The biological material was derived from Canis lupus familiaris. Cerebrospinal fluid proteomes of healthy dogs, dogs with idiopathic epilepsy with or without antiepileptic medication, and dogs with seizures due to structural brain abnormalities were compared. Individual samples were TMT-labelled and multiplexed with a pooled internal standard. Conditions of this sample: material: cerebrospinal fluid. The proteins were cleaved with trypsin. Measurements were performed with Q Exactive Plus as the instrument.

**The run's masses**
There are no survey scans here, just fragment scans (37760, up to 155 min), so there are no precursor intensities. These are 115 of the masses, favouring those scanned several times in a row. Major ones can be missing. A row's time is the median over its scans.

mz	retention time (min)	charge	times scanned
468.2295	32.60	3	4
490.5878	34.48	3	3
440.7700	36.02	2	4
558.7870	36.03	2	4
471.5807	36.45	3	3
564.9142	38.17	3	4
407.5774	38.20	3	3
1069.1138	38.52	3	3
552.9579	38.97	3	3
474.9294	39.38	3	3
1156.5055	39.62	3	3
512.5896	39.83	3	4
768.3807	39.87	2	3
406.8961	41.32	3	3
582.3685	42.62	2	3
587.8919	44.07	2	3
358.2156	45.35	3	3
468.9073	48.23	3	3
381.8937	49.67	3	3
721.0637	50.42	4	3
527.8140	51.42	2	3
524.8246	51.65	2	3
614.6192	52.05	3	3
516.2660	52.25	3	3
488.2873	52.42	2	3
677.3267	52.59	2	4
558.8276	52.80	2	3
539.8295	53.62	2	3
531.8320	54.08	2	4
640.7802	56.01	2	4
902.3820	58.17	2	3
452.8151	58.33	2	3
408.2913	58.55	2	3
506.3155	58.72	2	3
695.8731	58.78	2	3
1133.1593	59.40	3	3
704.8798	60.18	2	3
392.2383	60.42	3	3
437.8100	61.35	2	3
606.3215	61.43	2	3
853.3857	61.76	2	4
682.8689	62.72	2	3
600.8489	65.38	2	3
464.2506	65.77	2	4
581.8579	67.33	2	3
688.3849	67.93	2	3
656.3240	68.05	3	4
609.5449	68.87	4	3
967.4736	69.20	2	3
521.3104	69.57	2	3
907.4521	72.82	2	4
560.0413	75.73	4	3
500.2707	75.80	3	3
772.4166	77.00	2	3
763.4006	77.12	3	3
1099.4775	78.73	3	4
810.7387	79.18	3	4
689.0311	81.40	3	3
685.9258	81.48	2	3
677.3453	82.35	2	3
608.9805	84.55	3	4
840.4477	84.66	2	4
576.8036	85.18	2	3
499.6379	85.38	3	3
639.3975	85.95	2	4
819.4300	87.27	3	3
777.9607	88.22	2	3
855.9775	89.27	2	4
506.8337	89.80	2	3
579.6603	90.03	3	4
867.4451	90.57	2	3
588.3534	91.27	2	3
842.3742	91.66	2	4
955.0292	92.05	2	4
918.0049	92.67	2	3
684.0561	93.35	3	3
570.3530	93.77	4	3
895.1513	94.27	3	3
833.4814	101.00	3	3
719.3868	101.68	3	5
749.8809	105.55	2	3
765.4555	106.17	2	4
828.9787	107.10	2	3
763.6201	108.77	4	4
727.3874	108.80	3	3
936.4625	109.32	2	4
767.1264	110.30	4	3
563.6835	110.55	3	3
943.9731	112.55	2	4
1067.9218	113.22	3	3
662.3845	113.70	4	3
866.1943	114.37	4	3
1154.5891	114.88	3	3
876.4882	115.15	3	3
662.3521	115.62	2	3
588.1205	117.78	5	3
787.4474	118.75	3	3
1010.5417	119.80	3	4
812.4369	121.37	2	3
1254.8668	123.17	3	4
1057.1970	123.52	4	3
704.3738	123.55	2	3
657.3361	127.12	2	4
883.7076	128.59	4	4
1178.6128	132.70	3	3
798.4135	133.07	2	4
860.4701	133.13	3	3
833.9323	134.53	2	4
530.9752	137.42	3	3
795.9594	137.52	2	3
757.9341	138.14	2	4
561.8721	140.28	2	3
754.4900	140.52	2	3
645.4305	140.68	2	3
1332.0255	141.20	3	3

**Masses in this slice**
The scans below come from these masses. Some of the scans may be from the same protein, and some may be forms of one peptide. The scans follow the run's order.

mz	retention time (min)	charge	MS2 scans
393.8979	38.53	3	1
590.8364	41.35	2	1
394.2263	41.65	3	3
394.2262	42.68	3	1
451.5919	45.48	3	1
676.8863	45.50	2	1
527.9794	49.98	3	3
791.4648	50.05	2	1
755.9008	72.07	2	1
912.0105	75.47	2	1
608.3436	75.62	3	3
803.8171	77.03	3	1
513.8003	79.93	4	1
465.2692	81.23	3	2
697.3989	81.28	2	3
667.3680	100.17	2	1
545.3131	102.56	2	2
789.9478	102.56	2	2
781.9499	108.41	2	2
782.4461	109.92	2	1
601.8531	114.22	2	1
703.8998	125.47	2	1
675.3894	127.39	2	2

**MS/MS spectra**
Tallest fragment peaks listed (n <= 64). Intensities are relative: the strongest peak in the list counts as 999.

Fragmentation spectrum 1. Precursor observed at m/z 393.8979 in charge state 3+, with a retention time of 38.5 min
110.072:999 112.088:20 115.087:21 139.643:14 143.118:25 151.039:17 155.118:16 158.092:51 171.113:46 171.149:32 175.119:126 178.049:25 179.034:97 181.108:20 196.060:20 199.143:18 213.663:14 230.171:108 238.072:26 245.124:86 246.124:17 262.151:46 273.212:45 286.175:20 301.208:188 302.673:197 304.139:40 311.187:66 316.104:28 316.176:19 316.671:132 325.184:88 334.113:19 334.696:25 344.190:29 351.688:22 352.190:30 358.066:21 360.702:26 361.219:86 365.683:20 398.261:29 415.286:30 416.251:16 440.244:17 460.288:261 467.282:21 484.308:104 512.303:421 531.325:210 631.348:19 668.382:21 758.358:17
Best match: (tmt)-APNHAVVSR - near certain, 99%
From: Serotransferrin (INHCA, A0A8C0TKF4)
Fragment annotation: 110.072: immonium H, 112.088: immonium R-NH3, 143.118: internal AV-CO, 158.092: y1-NH3, 171.113: internal AV, 171.149: internal VV-CO, 175.119: y1, 199.143: internal VV, 230.171: cleaved tag, 245.124: y2-NH3, 262.151: y2, 273.212: a1, 286.175: internal VVS, 301.208: b1, 316.176: b4-H2O++, 316.671: b4-NH3++, 325.184: b4++, 334.696: y6++, 344.190: y3-NH3, 352.190: b5-NH3++, 360.702: b5++, 361.219: y3, 398.261: b2, 440.244: y8++, 460.288: y4, 484.308: a3, 512.303: b3, 531.325: y5, 631.348: b4-H2O, 668.382: y6

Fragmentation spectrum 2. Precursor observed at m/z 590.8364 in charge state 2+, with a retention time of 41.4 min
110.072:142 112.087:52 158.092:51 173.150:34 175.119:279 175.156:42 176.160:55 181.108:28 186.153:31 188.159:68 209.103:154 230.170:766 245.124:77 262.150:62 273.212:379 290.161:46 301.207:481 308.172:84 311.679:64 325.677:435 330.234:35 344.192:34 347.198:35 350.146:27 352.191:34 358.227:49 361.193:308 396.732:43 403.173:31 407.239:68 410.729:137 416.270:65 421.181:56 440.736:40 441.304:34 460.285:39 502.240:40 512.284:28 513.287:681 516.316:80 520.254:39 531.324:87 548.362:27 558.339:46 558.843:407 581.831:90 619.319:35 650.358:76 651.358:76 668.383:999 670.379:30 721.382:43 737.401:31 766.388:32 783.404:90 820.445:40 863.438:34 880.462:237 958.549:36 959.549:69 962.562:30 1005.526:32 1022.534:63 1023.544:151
Compared with scan 1, this peptide measures about 0.99 Da heavier. Recurring here: that scan's b1, y1, y2, y4, y5 and y6. Moved by the same mass, divided by the ion's charge: scan 1's b3 to 513.287, b4++ to 325.677, b5++ to 361.193, y8++ to 440.736.
Best match: (tmt)-APN(deam)HAVVSR - near certain, 99%
From: Serotransferrin (INHCA, A0A8C0TKF4)
Fragment annotation: 110.072: immonium H, 112.087: immonium R-NH3, 158.092: y1-NH3, 175.119: y1, 181.108: internal HA-CO, 209.103: internal HA, 230.170: cleaved tag, 245.124: y2-NH3, 262.150: y2, 273.212: a1, 301.207: b1, 308.172: internal HAV, 325.677: b4++, 344.192: y3-NH3, 350.146: internal PN(deam)H, 352.191: b5-H2O++, 361.193: b5++, 407.239: internal HAVV, 410.729: b6++, 421.181: internal PN(deam)HA, 440.736: y8++, 460.285: y4, 513.287: b3, 520.254: internal PN(deam)HAV, 531.324: y5, 581.831: prec-H2O++, 619.319: internal PN(deam)HAVV, 651.358: y6-NH3, 668.383: y6, 721.382: b5, 766.388: y7-NH3, 783.404: y7, 820.445: b6, 863.438: y8-NH3, 880.462: y8

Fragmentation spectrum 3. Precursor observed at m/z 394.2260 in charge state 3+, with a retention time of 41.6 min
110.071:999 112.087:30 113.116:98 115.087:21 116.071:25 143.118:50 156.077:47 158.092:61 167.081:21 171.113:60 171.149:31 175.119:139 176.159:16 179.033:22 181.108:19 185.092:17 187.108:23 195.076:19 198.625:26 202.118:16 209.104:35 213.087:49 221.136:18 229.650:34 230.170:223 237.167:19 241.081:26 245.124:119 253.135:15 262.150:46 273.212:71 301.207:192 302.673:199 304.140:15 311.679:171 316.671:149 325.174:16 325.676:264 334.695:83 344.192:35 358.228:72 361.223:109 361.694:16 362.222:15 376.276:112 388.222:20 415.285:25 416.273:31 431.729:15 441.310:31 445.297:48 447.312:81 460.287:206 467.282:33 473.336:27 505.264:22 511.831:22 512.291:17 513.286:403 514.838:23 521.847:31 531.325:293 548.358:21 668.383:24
The same neutral mass as scan 2, in a different charge state and at about the same time. Shared peaks include scan 2's b1, b3, b4++, y1, y2, y4, y5 and y6.
Best match: (tmt)-APN(deam)HAVVSR - near certain, 98%
From: Serotransferrin (INHCA, A0A8C0TKF4)
Fragment annotation: 110.071: immonium H, 112.087: immonium R-NH3, 143.118: internal AV-CO, 158.092: y1-NH3, 171.113: internal AV, 175.119: y1, 181.108: internal HA-CO, 185.092: internal PN(deam)-CO, 187.108: internal VS, 209.104: internal HA, 213.087: internal PN(deam), 230.170: cleaved tag, 245.124: y2-NH3, 262.150: y2, 273.212: a1, 301.207: b1, 316.671: b4-H2O++, 325.676: b4++, 334.695: y6++, 344.192: y3-NH3, 361.223: y3, 388.222: prec-H2O+++, 431.729: y8-H2O++, 460.287: y4, 513.286: b3, 531.325: y5, 668.383: y6

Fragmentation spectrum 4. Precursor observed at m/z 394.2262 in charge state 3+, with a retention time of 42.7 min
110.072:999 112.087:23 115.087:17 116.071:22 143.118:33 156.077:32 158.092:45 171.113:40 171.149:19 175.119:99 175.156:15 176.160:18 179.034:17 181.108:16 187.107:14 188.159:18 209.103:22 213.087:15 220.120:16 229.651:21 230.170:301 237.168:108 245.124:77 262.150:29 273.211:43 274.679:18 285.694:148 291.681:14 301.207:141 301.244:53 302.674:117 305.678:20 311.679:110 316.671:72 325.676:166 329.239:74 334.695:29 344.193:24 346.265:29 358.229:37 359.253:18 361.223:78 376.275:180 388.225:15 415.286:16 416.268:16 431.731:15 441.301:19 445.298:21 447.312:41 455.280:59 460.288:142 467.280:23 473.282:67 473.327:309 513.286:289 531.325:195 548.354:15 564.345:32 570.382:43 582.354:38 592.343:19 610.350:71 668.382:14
Same precursor as scan 3. The peaks in common include scan 3's b4++, y1, y2, y3, y4, y5, y6 and y6++.
Best match: (tmt)-APN(deam)HAVVSR - near certain, 98%
From: Serotransferrin (INHCA, A0A8C0TKF4)
Fragment annotation: 110.072: immonium H, 112.087: immonium R-NH3, 143.118: internal AV-CO, 158.092: y1-NH3, 171.113: internal AV, 175.119: y1, 181.108: internal HA-CO, 187.107: internal VS, 209.103: internal HA, 213.087: internal PN(deam), 230.170: cleaved tag, 245.124: y2-NH3, 262.150: y2, 273.211: a1, 301.207: b1, 316.671: b4-H2O++, 325.676: b4++, 334.695: y6++, 344.193: y3-NH3, 361.223: y3, 388.225: prec-H2O+++, 431.731: y8-H2O++, 460.288: y4, 513.286: b3, 531.325: y5, 668.382: y6

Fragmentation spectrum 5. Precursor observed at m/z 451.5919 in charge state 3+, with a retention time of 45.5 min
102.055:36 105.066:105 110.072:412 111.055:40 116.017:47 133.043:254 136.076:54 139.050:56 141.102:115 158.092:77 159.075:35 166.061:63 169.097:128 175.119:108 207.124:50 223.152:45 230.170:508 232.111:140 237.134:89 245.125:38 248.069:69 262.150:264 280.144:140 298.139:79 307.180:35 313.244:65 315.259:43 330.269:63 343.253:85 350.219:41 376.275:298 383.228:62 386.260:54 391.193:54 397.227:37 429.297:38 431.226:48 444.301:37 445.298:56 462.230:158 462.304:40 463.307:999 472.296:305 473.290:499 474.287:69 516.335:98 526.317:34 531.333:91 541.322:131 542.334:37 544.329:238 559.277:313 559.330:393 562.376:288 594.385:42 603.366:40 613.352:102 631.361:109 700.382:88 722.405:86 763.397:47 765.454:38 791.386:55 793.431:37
Best match: DK(tmt)ASC(cam)VSK(tmt) - near certain, 99%
From: Serotransferrin (INHCA, A0A8C0TKF4)
Fragment annotation: 133.043: immonium C(cam), 223.152: y2-H2O++, 230.170: cleaved tag, 307.180: b4-H2O++, 376.275: y1, 445.298: a2, 463.307: y2, 473.290: b2, 516.335: a3, 526.317: b3-H2O, 544.329: b3, 562.376: y3, 603.366: a4, 613.352: b4-H2O, 631.361: b4, 722.405: y4, 763.397: a5, 791.386: b5

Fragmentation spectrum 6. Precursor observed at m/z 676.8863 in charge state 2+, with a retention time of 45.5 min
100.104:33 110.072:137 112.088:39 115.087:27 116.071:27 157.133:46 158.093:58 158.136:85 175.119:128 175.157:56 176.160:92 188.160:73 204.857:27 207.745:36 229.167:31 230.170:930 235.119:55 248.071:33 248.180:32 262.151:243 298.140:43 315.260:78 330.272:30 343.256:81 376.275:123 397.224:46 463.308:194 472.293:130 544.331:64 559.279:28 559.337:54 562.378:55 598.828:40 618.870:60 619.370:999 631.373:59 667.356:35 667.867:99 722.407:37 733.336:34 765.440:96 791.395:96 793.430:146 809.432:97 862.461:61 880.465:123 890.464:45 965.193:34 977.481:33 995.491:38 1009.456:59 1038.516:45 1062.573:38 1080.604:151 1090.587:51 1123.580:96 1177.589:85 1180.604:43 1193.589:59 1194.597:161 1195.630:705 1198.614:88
Same neutral mass as scan 5, in a different charge state and at about the same time. The peaks in common include that scan's b3, b4, b5, y1, y2, y3 and y4.
Best match: DK(tmt)ASC(cam)VSK(tmt) - near certain, 99%
From: Serotransferrin (INHCA, A0A8C0TKF4)
Fragment annotation: 230.170: cleaved tag, 376.275: y1, 463.308: y2, 544.331: b3, 562.378: y3, 619.370: y7++, 631.373: b4, 667.867: prec-H2O++, 722.407: y4, 791.395: b5, 809.432: y5, 862.461: y6-H2O, 880.465: y6, 890.464: b6, 977.481: b7

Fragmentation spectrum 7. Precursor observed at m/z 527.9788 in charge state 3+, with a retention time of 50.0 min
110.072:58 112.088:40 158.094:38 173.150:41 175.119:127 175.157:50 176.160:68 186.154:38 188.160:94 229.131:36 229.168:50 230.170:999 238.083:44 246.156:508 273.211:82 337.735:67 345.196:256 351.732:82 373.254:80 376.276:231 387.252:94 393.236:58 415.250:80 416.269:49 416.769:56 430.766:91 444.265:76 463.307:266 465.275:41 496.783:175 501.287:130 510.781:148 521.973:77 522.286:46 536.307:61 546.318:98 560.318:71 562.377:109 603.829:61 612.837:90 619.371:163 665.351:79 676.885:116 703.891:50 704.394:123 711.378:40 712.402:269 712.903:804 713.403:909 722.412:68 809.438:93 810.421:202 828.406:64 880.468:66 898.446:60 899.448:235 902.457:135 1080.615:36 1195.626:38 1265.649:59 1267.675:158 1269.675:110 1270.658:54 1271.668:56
Against scan 6, the neutral mass is about 229.16 Da heavier. Shared peaks include scan 6's y1, y2, y3, y4, y5, y6 and y7++.
Best match: (tmt)-DK(tmt)ASC(cam)VSK(tmt) - near certain, 99%
From: Serotransferrin (INHCA, A0A8C0TKF4)
Fragment annotation: 230.170: cleaved tag, 345.196: b1, 351.732: b2++, 376.276: y1, 387.252: b3++, 430.766: b4++, 463.307: y2, 510.781: b5++, 521.973: prec-H2O+++, 560.318: b6++, 562.377: y3, 603.829: b7++, 619.371: y7++, 704.394: y4-H2O, 722.412: y4, 809.438: y5, 880.468: y6

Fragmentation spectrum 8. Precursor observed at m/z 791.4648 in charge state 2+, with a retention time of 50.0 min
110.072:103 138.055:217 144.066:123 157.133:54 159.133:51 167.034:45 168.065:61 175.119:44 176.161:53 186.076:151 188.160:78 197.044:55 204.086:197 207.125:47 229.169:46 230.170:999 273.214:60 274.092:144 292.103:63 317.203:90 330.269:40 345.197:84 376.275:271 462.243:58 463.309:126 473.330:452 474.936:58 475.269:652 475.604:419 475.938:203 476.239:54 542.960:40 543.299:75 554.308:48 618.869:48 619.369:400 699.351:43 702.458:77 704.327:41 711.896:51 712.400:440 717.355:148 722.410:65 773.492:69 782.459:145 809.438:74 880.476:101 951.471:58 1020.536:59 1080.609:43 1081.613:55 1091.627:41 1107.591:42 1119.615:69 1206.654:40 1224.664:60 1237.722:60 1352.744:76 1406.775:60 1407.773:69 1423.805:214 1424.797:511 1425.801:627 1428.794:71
The same neutral mass as scan 7, at another charge and at about the same time. The peaks in common include that scan's b1, y1, y2, y4, y5, y6 and y7++.
Best match: (tmt)-DK(tmt)ASC(cam)VSK(tmt) - near certain, 99%
From: Serotransferrin (INHCA, A0A8C0TKF4)
Fragment annotation: 230.170: cleaved tag, 317.203: a1, 345.197: b1, 376.275: y1, 463.309: y2, 619.369: y7++, 702.458: b2, 722.410: y4, 773.492: b3, 782.459: prec-H2O++, 809.438: y5, 880.476: y6, 1091.627: a6, 1119.615: b6, 1206.654: b7

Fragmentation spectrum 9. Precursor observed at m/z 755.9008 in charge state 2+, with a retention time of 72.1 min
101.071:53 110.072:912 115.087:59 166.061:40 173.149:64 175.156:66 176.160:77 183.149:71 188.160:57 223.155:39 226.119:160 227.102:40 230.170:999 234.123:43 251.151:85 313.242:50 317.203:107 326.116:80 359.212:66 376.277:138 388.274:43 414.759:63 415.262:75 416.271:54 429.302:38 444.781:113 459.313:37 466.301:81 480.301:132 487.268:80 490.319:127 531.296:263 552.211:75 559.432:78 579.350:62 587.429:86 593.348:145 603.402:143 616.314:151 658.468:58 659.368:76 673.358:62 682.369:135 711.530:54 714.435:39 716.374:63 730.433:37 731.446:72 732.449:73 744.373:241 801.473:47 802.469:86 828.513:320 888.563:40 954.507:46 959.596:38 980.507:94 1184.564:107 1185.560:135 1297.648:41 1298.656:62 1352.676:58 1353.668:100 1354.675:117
Best match: (tmt)-SVDK(tmt)APEC(cam)F - near certain, 99%
From: Serotransferrin (INHCA, A0A8C0TKF4)
Fragment annotation: 230.170: cleaved tag, 317.203: b1, 326.116: y2, 388.274: a2, 416.271: b2, 444.781: b4++, 480.301: b5++, 531.296: b3, 552.211: y4, 593.348: b7++, 673.358: b8++, 888.563: b4, 959.596: b5, 980.507: y6

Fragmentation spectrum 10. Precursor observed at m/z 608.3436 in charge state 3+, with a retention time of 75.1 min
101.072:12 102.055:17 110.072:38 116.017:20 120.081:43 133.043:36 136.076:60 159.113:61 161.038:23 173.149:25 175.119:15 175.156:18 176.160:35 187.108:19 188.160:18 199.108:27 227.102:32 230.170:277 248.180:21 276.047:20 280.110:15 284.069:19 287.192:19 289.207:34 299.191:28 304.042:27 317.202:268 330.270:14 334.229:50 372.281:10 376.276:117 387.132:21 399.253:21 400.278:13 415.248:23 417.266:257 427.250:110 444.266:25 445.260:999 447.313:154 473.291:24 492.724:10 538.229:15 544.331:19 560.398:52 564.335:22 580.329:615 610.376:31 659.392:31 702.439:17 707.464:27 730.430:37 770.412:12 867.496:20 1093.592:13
Best match: SVDK(tmt)APEC(cam)FLAK(tmt) - very likely, 90%
From: Serotransferrin (INHCA, A0A8C0TKF4)
Fragment annotation: 102.055: immonium E, 120.081: immonium F, 133.043: immonium C(cam), 159.113: a2, 187.108: b2, 230.170: cleaved tag, 376.276: y1, 447.313: y2, 560.398: y3, 659.392: b4, 702.439: a5, 707.464: y4, 730.430: b5, 867.496: y5, 1093.592: y7

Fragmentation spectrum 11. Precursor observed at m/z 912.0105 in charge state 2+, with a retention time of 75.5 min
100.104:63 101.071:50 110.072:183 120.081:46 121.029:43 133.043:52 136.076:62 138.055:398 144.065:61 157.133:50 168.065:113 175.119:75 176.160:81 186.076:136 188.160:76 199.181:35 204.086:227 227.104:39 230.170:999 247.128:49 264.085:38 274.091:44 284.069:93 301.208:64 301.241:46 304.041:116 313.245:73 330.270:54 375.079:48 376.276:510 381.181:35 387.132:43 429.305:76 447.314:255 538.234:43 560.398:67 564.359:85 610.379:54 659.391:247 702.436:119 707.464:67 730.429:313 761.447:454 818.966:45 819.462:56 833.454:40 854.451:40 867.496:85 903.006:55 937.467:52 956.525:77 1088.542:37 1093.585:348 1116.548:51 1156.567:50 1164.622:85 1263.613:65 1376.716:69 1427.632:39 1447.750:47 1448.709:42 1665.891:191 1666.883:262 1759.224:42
Same neutral mass as scan 10, at another charge and at about the same time. The peaks in common include that scan's b4, b5, y1, y2, y3, y4, y5 and y7.
Best match: SVDK(tmt)APEC(cam)FLAK(tmt) - near certain, 99%
From: Serotransferrin (INHCA, A0A8C0TKF4)
Fragment annotation: 120.081: immonium F, 133.043: immonium C(cam), 230.170: cleaved tag, 376.276: y1, 387.132: internal PEC(cam), 429.305: y2-H2O, 447.314: y2, 560.398: y3, 659.391: b4, 702.436: a5, 707.464: y4, 730.429: b5, 761.447: y9++, 818.966: y10++, 819.462: y10++ isotope, 867.496: y5, 903.006: prec-H2O++, 956.525: b7, 1093.585: y7, 1116.548: b8, 1164.622: y8, 1263.613: b9, 1376.716: b10, 1447.750: b11

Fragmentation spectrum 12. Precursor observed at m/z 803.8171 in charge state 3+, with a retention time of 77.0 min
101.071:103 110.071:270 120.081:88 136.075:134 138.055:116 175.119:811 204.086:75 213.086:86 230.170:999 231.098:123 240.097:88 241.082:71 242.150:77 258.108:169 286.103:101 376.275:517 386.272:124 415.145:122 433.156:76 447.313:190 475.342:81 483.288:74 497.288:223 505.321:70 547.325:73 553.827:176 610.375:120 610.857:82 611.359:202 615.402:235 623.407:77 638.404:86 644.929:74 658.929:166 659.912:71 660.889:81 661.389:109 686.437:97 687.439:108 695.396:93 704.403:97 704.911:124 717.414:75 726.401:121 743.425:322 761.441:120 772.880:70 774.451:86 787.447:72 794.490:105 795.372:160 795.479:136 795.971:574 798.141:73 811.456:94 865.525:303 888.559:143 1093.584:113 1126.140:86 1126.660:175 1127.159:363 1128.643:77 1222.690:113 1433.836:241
Compared with scan 10, the neutral mass is about 586.42 Da heavier. Recurring here: that scan's y1, y2 and y7.
Best match: (tmt)-K(tmt)SVDK(tmt)APEC(cam)FLAK(tmt) - very likely, 90%
From: Serotransferrin (INHCA, A0A8C0TKF4)
Fragment annotation: 120.081: immonium F, 230.170: cleaved tag, 376.275: y1, 447.313: y2, 623.407: b5++, 658.929: b6++, 761.441: y9++, 798.141: prec-NH3+++, 888.559: b4, 1093.584: y7

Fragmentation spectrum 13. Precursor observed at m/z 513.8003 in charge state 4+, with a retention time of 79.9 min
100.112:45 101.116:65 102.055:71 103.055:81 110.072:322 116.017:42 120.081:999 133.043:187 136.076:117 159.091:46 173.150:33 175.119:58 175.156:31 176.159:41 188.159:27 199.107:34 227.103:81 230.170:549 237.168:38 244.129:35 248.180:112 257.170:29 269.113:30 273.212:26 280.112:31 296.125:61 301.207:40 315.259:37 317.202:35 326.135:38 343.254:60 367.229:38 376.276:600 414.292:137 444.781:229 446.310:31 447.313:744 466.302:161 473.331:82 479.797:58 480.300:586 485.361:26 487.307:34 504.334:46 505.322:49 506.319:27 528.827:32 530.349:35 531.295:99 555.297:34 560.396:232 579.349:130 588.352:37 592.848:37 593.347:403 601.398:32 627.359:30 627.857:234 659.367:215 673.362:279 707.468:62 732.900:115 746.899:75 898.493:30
Relative to scan 10, this peptide measures about 229.16 Da heavier. Shared peaks include that scan's y1, y2, y3 and y4.
Best match: (tmt)-SVDK(tmt)APEC(cam)FLAK(tmt) - near certain, 99%
From: Serotransferrin (INHCA, A0A8C0TKF4)
Fragment annotation: 102.055: immonium E, 120.081: immonium F, 133.043: immonium C(cam), 199.107: internal PE-CO, 227.103: internal PE, 230.170: cleaved tag, 317.202: b1, 376.276: y1, 444.781: b4++, 447.313: y2, 480.300: b5++, 528.827: b6++, 531.295: b3, 560.396: y3, 593.347: b7++, 673.362: b8++, 707.468: y4, 746.899: b9++

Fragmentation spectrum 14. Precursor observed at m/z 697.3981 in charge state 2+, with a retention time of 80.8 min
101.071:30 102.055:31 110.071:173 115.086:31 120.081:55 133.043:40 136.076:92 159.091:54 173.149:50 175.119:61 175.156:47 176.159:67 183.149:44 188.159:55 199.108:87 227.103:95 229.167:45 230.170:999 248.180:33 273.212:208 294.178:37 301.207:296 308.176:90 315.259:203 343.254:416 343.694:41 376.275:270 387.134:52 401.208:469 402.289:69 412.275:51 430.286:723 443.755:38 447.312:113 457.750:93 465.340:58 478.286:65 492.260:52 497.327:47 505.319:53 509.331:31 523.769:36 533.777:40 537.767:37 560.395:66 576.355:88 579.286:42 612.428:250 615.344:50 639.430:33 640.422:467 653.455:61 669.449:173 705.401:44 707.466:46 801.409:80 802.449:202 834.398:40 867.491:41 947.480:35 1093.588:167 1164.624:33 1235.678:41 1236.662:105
Relative to scan 11, this peptide measures about 429.22 Da lighter. Recurring here: scan 11's y1, y2, y3, y4, y5 and y7. Moved by the same mass: that scan's b5 to 301.207 (b1 here), b9 to 834.398 (b5 here), b10 to 947.480 (b6 here).
Best match: (tmt)-APEC(cam)FLAK(tmt) - near certain, 99%
From: Serotransferrin (INHCA, A0A8C0TKF4)
Fragment annotation: 102.055: immonium E, 120.081: immonium F, 133.043: immonium C(cam), 230.170: cleaved tag, 273.212: a1, 301.207: b1, 376.275: y1, 387.134: internal PEC(cam), 430.286: y2-NH3, 447.312: y2, 560.395: y3, 707.466: y4, 834.398: b5, 867.491: y5, 947.480: b6, 1093.588: y7

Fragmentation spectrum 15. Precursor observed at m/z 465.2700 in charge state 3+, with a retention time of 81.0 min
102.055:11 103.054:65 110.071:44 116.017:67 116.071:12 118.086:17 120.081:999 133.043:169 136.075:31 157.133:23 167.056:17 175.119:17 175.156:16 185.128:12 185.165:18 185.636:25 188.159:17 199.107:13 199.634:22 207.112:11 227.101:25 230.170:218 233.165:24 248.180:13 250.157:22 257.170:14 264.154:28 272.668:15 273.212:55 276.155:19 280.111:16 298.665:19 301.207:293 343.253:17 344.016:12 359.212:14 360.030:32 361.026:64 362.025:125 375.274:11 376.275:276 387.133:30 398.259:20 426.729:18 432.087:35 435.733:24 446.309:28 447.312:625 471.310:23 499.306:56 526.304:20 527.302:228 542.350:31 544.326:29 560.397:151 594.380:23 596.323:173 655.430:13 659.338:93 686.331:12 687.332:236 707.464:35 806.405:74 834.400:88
Same neutral mass as scan 14, at another charge and at about the same time. Recurring here: that scan's b1, b5, y1, y2, y3 and y4.
Best match: (tmt)-APEC(cam)FLAK(tmt) - near certain, 99%
From: Serotransferrin (INHCA, A0A8C0TKF4)
Fragment annotation: 102.055: immonium E, 120.081: immonium F, 133.043: immonium C(cam), 157.133: internal LA-CO, 185.128: internal LA, 199.107: internal PE-CO, 227.101: internal PE, 230.170: cleaved tag, 273.212: a1, 301.207: b1, 376.275: y1, 387.133: internal PEC(cam), 398.259: b2, 447.312: y2, 499.306: a3, 527.302: b3, 560.397: y3, 659.338: a4, 687.332: b4, 707.464: y4, 806.405: a5, 834.400: b5

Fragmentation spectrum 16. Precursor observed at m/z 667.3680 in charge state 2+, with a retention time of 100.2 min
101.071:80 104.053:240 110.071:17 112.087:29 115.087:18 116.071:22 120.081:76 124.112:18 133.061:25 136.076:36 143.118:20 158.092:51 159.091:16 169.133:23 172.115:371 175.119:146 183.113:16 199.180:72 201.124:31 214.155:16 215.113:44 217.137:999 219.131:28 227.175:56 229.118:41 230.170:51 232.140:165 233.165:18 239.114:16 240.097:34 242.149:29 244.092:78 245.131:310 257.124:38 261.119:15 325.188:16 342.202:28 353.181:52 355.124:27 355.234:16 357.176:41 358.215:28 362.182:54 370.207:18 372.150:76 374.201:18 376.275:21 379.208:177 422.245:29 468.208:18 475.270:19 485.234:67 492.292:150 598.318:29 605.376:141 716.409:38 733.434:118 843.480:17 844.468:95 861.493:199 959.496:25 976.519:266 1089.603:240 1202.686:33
Best match: MLLDQQLLFGR - near certain, 99%
From: Serotransferrin (INHCA, A0A8C0TKF4)
Fragment annotation: 101.071: immonium Q, 104.053: immonium M, 112.087: immonium R-NH3, 120.081: immonium F, 158.092: y1-NH3, 175.119: y1, 199.180: internal LL-CO, 201.124: internal LD-CO, 214.155: internal QL-CO, 215.113: y2-NH3, 217.137: a2, 227.175: internal LL, 229.118: internal LD, 232.140: y2, 242.149: internal QL, 244.092: internal DQ, 245.131: b2, 257.124: internal QQ, 342.202: internal LLD, 355.234: internal QLL, 357.176: internal LDQ, 358.215: b3, 362.182: y3-NH3, 370.207: internal QQL, 372.150: internal DQQ, 379.208: y3, 475.270: y4-NH3, 485.234: internal LDQQ, 492.292: y4, 605.376: y5, 716.409: y6-NH3, 733.434: y6, 844.468: y7-NH3, 861.493: y7, 959.496: y8-NH3, 976.519: y8, 1089.603: y9, 1202.686: y10

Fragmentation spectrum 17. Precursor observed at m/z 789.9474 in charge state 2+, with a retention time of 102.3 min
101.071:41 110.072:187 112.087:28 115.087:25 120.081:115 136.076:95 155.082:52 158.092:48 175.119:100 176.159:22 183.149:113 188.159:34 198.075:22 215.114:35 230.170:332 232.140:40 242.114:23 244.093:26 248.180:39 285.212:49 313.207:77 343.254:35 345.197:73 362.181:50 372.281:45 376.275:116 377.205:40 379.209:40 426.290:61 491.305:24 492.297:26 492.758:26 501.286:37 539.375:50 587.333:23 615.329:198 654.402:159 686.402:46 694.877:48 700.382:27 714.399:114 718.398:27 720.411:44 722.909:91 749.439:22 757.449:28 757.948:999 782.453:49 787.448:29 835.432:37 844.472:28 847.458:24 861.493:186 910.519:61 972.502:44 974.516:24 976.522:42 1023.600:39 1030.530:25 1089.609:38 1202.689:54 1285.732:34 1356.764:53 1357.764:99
Against scan 16, this peptide measures about 245.16 Da heavier. The peaks in common include that scan's y1, y2, y3, y4, y7, y8, y9 and y10.
Best match: (tmt)-M(ox)LLDQQLLFGR - near certain, 99%
From: Serotransferrin (INHCA, A0A8C0TKF4)
Fragment annotation: 101.071: immonium Q, 112.087: immonium R-NH3, 120.081: immonium F, 158.092: y1-NH3, 175.119: y1, 215.114: y2-NH3, 230.170: cleaved tag, 232.140: y2, 362.181: y3-NH3, 377.205: b1, 379.209: y3, 426.290: b2-CH4SO, 492.297: y4, 539.375: b3-CH4SO, 654.402: b4-CH4SO, 718.398: b4, 757.948: prec-CH4SO++, 844.472: y7-NH3, 861.493: y7, 910.519: b6-CH4SO, 974.516: b6, 976.522: y8, 1023.600: b7-CH4SO, 1089.609: y9, 1202.689: y10

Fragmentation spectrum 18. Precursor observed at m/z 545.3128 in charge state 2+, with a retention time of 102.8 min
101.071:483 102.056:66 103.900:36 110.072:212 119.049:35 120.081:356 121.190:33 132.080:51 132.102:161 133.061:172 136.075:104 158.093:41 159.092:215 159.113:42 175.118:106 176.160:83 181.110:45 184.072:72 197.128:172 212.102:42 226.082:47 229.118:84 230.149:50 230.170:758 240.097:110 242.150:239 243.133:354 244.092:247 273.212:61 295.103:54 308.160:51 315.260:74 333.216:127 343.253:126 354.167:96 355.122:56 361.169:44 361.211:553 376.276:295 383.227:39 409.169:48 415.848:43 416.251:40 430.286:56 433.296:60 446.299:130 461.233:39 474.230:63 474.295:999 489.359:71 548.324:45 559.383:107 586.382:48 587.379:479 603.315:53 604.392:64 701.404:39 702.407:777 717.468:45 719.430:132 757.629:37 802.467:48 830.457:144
Best match: (tmt)-MLLDQQL - near certain, 98%
From: Serotransferrin (INHCA, A0A8C0TKF4)
Fragment annotation: 101.071: immonium Q, 132.102: y1, 229.118: internal LD, 230.170: cleaved tag, 242.150: y2-H2O, 243.133: y2-NH3, 244.092: internal DQ, 333.216: a1, 361.211: b1, 446.299: a2, 474.295: b2, 559.383: a3, 587.379: b3, 702.407: b4, 802.467: a5, 830.457: b5

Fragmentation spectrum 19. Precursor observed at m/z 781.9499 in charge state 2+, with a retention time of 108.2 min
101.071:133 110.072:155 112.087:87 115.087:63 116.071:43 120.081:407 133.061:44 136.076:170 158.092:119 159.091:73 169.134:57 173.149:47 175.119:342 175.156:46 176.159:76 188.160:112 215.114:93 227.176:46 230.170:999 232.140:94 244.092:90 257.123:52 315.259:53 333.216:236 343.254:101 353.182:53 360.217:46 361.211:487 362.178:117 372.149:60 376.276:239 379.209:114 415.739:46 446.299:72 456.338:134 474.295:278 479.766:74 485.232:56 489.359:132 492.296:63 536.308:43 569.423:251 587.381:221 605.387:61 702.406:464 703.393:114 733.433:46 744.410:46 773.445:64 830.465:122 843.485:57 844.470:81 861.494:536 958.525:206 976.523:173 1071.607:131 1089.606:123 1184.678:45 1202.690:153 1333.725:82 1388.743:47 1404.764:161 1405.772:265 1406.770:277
Relative to scan 16, the neutral mass is about 229.16 Da heavier. The peaks in common include that scan's y2, y3, y4, y6, y7, y8, y9 and y10. Shifted by that mass: scan 16's b2 to 474.295, b3 to 587.381.
Best match: (tmt)-MLLDQQLLFGR - near certain, 99%
From: Serotransferrin (INHCA, A0A8C0TKF4)
Fragment annotation: 101.071: immonium Q, 112.087: immonium R-NH3, 120.081: immonium F, 158.092: y1-NH3, 175.119: y1, 215.114: y2-NH3, 227.176: internal LL, 230.170: cleaved tag, 232.140: y2, 244.092: internal DQ, 257.123: internal QQ, 333.216: a1, 361.211: b1, 362.178: y3-NH3, 372.149: internal DQQ, 379.209: y3, 446.299: a2, 474.295: b2, 492.296: y4, 587.381: b3, 702.406: b4, 733.433: y6, 830.465: b5, 844.470: y7-NH3, 861.494: y7, 958.525: b6, 976.523: y8, 1071.607: b7, 1089.606: y9, 1202.690: y10

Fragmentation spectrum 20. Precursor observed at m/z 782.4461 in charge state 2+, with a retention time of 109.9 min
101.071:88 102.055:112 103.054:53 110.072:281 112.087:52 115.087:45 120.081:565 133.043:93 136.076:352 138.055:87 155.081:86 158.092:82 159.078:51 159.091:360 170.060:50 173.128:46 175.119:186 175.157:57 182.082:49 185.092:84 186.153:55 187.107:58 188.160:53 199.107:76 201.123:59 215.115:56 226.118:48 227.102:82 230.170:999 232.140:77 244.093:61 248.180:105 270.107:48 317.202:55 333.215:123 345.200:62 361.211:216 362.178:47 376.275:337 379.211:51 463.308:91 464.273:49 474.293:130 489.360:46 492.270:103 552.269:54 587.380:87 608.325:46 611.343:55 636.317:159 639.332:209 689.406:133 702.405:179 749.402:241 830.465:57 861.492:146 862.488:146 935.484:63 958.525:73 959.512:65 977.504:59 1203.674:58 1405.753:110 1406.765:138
Relative to scan 19, the neutral mass is about 0.99 Da heavier. Shared peaks include scan 19's b1, b2, b3, b4, b5, y1, y2 and y3. Shifted by that mass: that scan's b6 to 959.512, y8 to 977.504, y10 to 1203.674.
Best match: (tmt)-MLLDQQ(deam)LLFGR - likely, 80%; else another sequence or form - long shot, 20%
From: Serotransferrin (INHCA, A0A8C0TKF4), if the peptide is right
Fragment annotation: 101.071: immonium Q, 112.087: immonium R-NH3, 120.081: immonium F, 158.092: y1-NH3, 175.119: y1, 215.115: y2-NH3, 230.170: cleaved tag, 232.140: y2, 333.215: a1, 361.211: b1, 362.178: y3-NH3, 379.211: y3, 474.293: b2, 587.380: b3, 702.405: b4, 830.465: b5, 959.512: b6, 977.504: y8, 1203.674: y10

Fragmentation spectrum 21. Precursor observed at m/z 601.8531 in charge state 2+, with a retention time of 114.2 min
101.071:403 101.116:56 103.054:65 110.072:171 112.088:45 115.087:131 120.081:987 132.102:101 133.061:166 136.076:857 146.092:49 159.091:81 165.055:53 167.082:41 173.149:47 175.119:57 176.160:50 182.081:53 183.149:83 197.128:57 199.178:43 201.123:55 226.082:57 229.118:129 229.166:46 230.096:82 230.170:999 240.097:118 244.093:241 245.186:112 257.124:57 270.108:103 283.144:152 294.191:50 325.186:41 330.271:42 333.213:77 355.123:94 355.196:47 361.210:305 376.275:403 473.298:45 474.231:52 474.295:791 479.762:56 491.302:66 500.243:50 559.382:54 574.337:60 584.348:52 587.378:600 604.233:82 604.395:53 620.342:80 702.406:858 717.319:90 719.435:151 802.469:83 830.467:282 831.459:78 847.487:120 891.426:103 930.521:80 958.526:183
Against scan 18, the neutral mass is about 113.08 Da heavier. The peaks in common include that scan's b1, b2, b3, b4, b5 and y1.
Best match: (tmt)-MLLDQQLL - near certain, 99%
From: Serotransferrin (INHCA, A0A8C0TKF4)
Fragment annotation: 101.071: immonium Q, 132.102: y1, 230.170: cleaved tag, 245.186: y2, 333.213: a1, 361.210: b1, 474.295: b2, 559.382: a3, 587.378: b3, 702.406: b4, 802.469: a5, 830.467: b5, 930.521: a6, 958.526: b6

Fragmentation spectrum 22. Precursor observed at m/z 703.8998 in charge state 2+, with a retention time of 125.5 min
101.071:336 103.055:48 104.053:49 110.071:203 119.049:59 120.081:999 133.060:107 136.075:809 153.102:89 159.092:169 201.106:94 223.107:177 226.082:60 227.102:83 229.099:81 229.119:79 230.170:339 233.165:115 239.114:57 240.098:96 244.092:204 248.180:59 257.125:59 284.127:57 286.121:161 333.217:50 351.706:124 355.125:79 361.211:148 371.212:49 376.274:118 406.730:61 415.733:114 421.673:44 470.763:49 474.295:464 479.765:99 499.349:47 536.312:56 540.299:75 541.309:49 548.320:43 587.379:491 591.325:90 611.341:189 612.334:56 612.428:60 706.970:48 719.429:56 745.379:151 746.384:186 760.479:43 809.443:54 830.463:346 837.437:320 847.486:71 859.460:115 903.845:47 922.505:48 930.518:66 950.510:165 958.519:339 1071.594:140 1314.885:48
Against scan 19, this peptide measures about 156.10 Da lighter. Recurring here: that scan's b1, b2, b3, b5, b6 and b7. Moved by the same mass: that scan's y3 to 223.107 (y2 here).
Best match: (tmt)-MLLDQQLLFG - near certain, 99%
From: Serotransferrin (INHCA, A0A8C0TKF4)
Fragment annotation: 101.071: immonium Q, 104.053: immonium M, 120.081: immonium F, 223.107: y2, 230.170: cleaved tag, 333.217: a1, 361.211: b1, 474.295: b2, 587.379: b3, 830.463: b5, 958.519: b6, 1071.594: b7

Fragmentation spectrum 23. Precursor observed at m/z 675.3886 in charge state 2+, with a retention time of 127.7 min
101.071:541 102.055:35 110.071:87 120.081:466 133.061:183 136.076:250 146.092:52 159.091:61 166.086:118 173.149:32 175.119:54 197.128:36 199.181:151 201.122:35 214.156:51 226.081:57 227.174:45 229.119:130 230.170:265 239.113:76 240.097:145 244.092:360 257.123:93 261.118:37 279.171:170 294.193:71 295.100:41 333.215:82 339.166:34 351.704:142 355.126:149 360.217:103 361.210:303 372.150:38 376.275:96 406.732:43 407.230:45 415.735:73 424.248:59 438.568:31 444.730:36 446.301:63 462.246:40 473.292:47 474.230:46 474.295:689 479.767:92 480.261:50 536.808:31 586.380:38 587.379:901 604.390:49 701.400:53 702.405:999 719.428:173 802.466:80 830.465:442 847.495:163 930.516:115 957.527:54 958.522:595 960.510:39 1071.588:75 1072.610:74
Against scan 22, the neutral mass is about 57.02 Da lighter. The peaks in common include scan 22's b1, b2, b3, b5 and b6. Shifted by that mass: that scan's y2 to 166.086 (y1 here).
Best match: (tmt)-MLLDQQLLF - near certain, 99%
From: Serotransferrin (INHCA, A0A8C0TKF4)
Fragment annotation: 101.071: immonium Q, 120.081: immonium F, 166.086: y1, 199.181: internal LL-CO, 201.122: internal LD-CO, 227.174: internal LL, 229.119: internal LD, 230.170: cleaved tag, 244.092: internal DQ, 257.123: internal QQ, 279.171: y2, 333.215: a1, 361.210: b1, 372.150: internal DQQ, 446.301: a2, 474.295: b2, 587.379: b3, 702.405: b4, 802.466: a5, 830.465: b5, 958.522: b6

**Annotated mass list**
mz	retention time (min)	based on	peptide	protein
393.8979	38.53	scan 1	(tmt)-APNHAVVSR	INHCA
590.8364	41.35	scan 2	(tmt)-APN(deam)HAVVSR	INHCA
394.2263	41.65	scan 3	(tmt)-APN(deam)HAVVSR	INHCA
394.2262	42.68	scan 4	(tmt)-APN(deam)HAVVSR	INHCA
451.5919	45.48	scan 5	DK(tmt)ASC(cam)VSK(tmt)	INHCA
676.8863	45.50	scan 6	DK(tmt)ASC(cam)VSK(tmt)	INHCA
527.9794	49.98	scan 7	(tmt)-DK(tmt)ASC(cam)VSK(tmt)	INHCA
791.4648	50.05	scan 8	(tmt)-DK(tmt)ASC(cam)VSK(tmt)	INHCA
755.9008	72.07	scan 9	(tmt)-SVDK(tmt)APEC(cam)F	INHCA
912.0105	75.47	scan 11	SVDK(tmt)APEC(cam)FLAK(tmt)	INHCA
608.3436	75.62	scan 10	SVDK(tmt)APEC(cam)FLAK(tmt)	INHCA
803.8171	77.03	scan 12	(tmt)-K(tmt)SVDK(tmt)APEC(cam)FLAK(tmt)	INHCA
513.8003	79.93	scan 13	(tmt)-SVDK(tmt)APEC(cam)FLAK(tmt)	INHCA
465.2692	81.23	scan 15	(tmt)-APEC(cam)FLAK(tmt)	INHCA
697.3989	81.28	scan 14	(tmt)-APEC(cam)FLAK(tmt)	INHCA
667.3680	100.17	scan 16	MLLDQQLLFGR	INHCA
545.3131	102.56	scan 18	(tmt)-MLLDQQL	INHCA
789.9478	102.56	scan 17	(tmt)-M(ox)LLDQQLLFGR	INHCA
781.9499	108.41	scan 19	(tmt)-MLLDQQLLFGR	INHCA
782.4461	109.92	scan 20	(tmt)-MLLDQQ(deam)LLFGR (uncertain)	INHCA, if the peptide is right
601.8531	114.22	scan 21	(tmt)-MLLDQQLL	INHCA
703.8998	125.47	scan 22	(tmt)-MLLDQQLLFG	INHCA
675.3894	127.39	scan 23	(tmt)-MLLDQQLLF	INHCA

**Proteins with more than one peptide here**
- Scans 1, 2, 3, 4, 5, 6, 7, 8, 9, 10, 11, 12, 13, 14, 15, 16, 17, 18, 19, 21, 22 and 23: 11 peptides of Serotransferrin (INHCA, A0A8C0TKF4). These scans cover residues 646-667 and 669-687 of its 756 residues. Scan 20 may belong here too.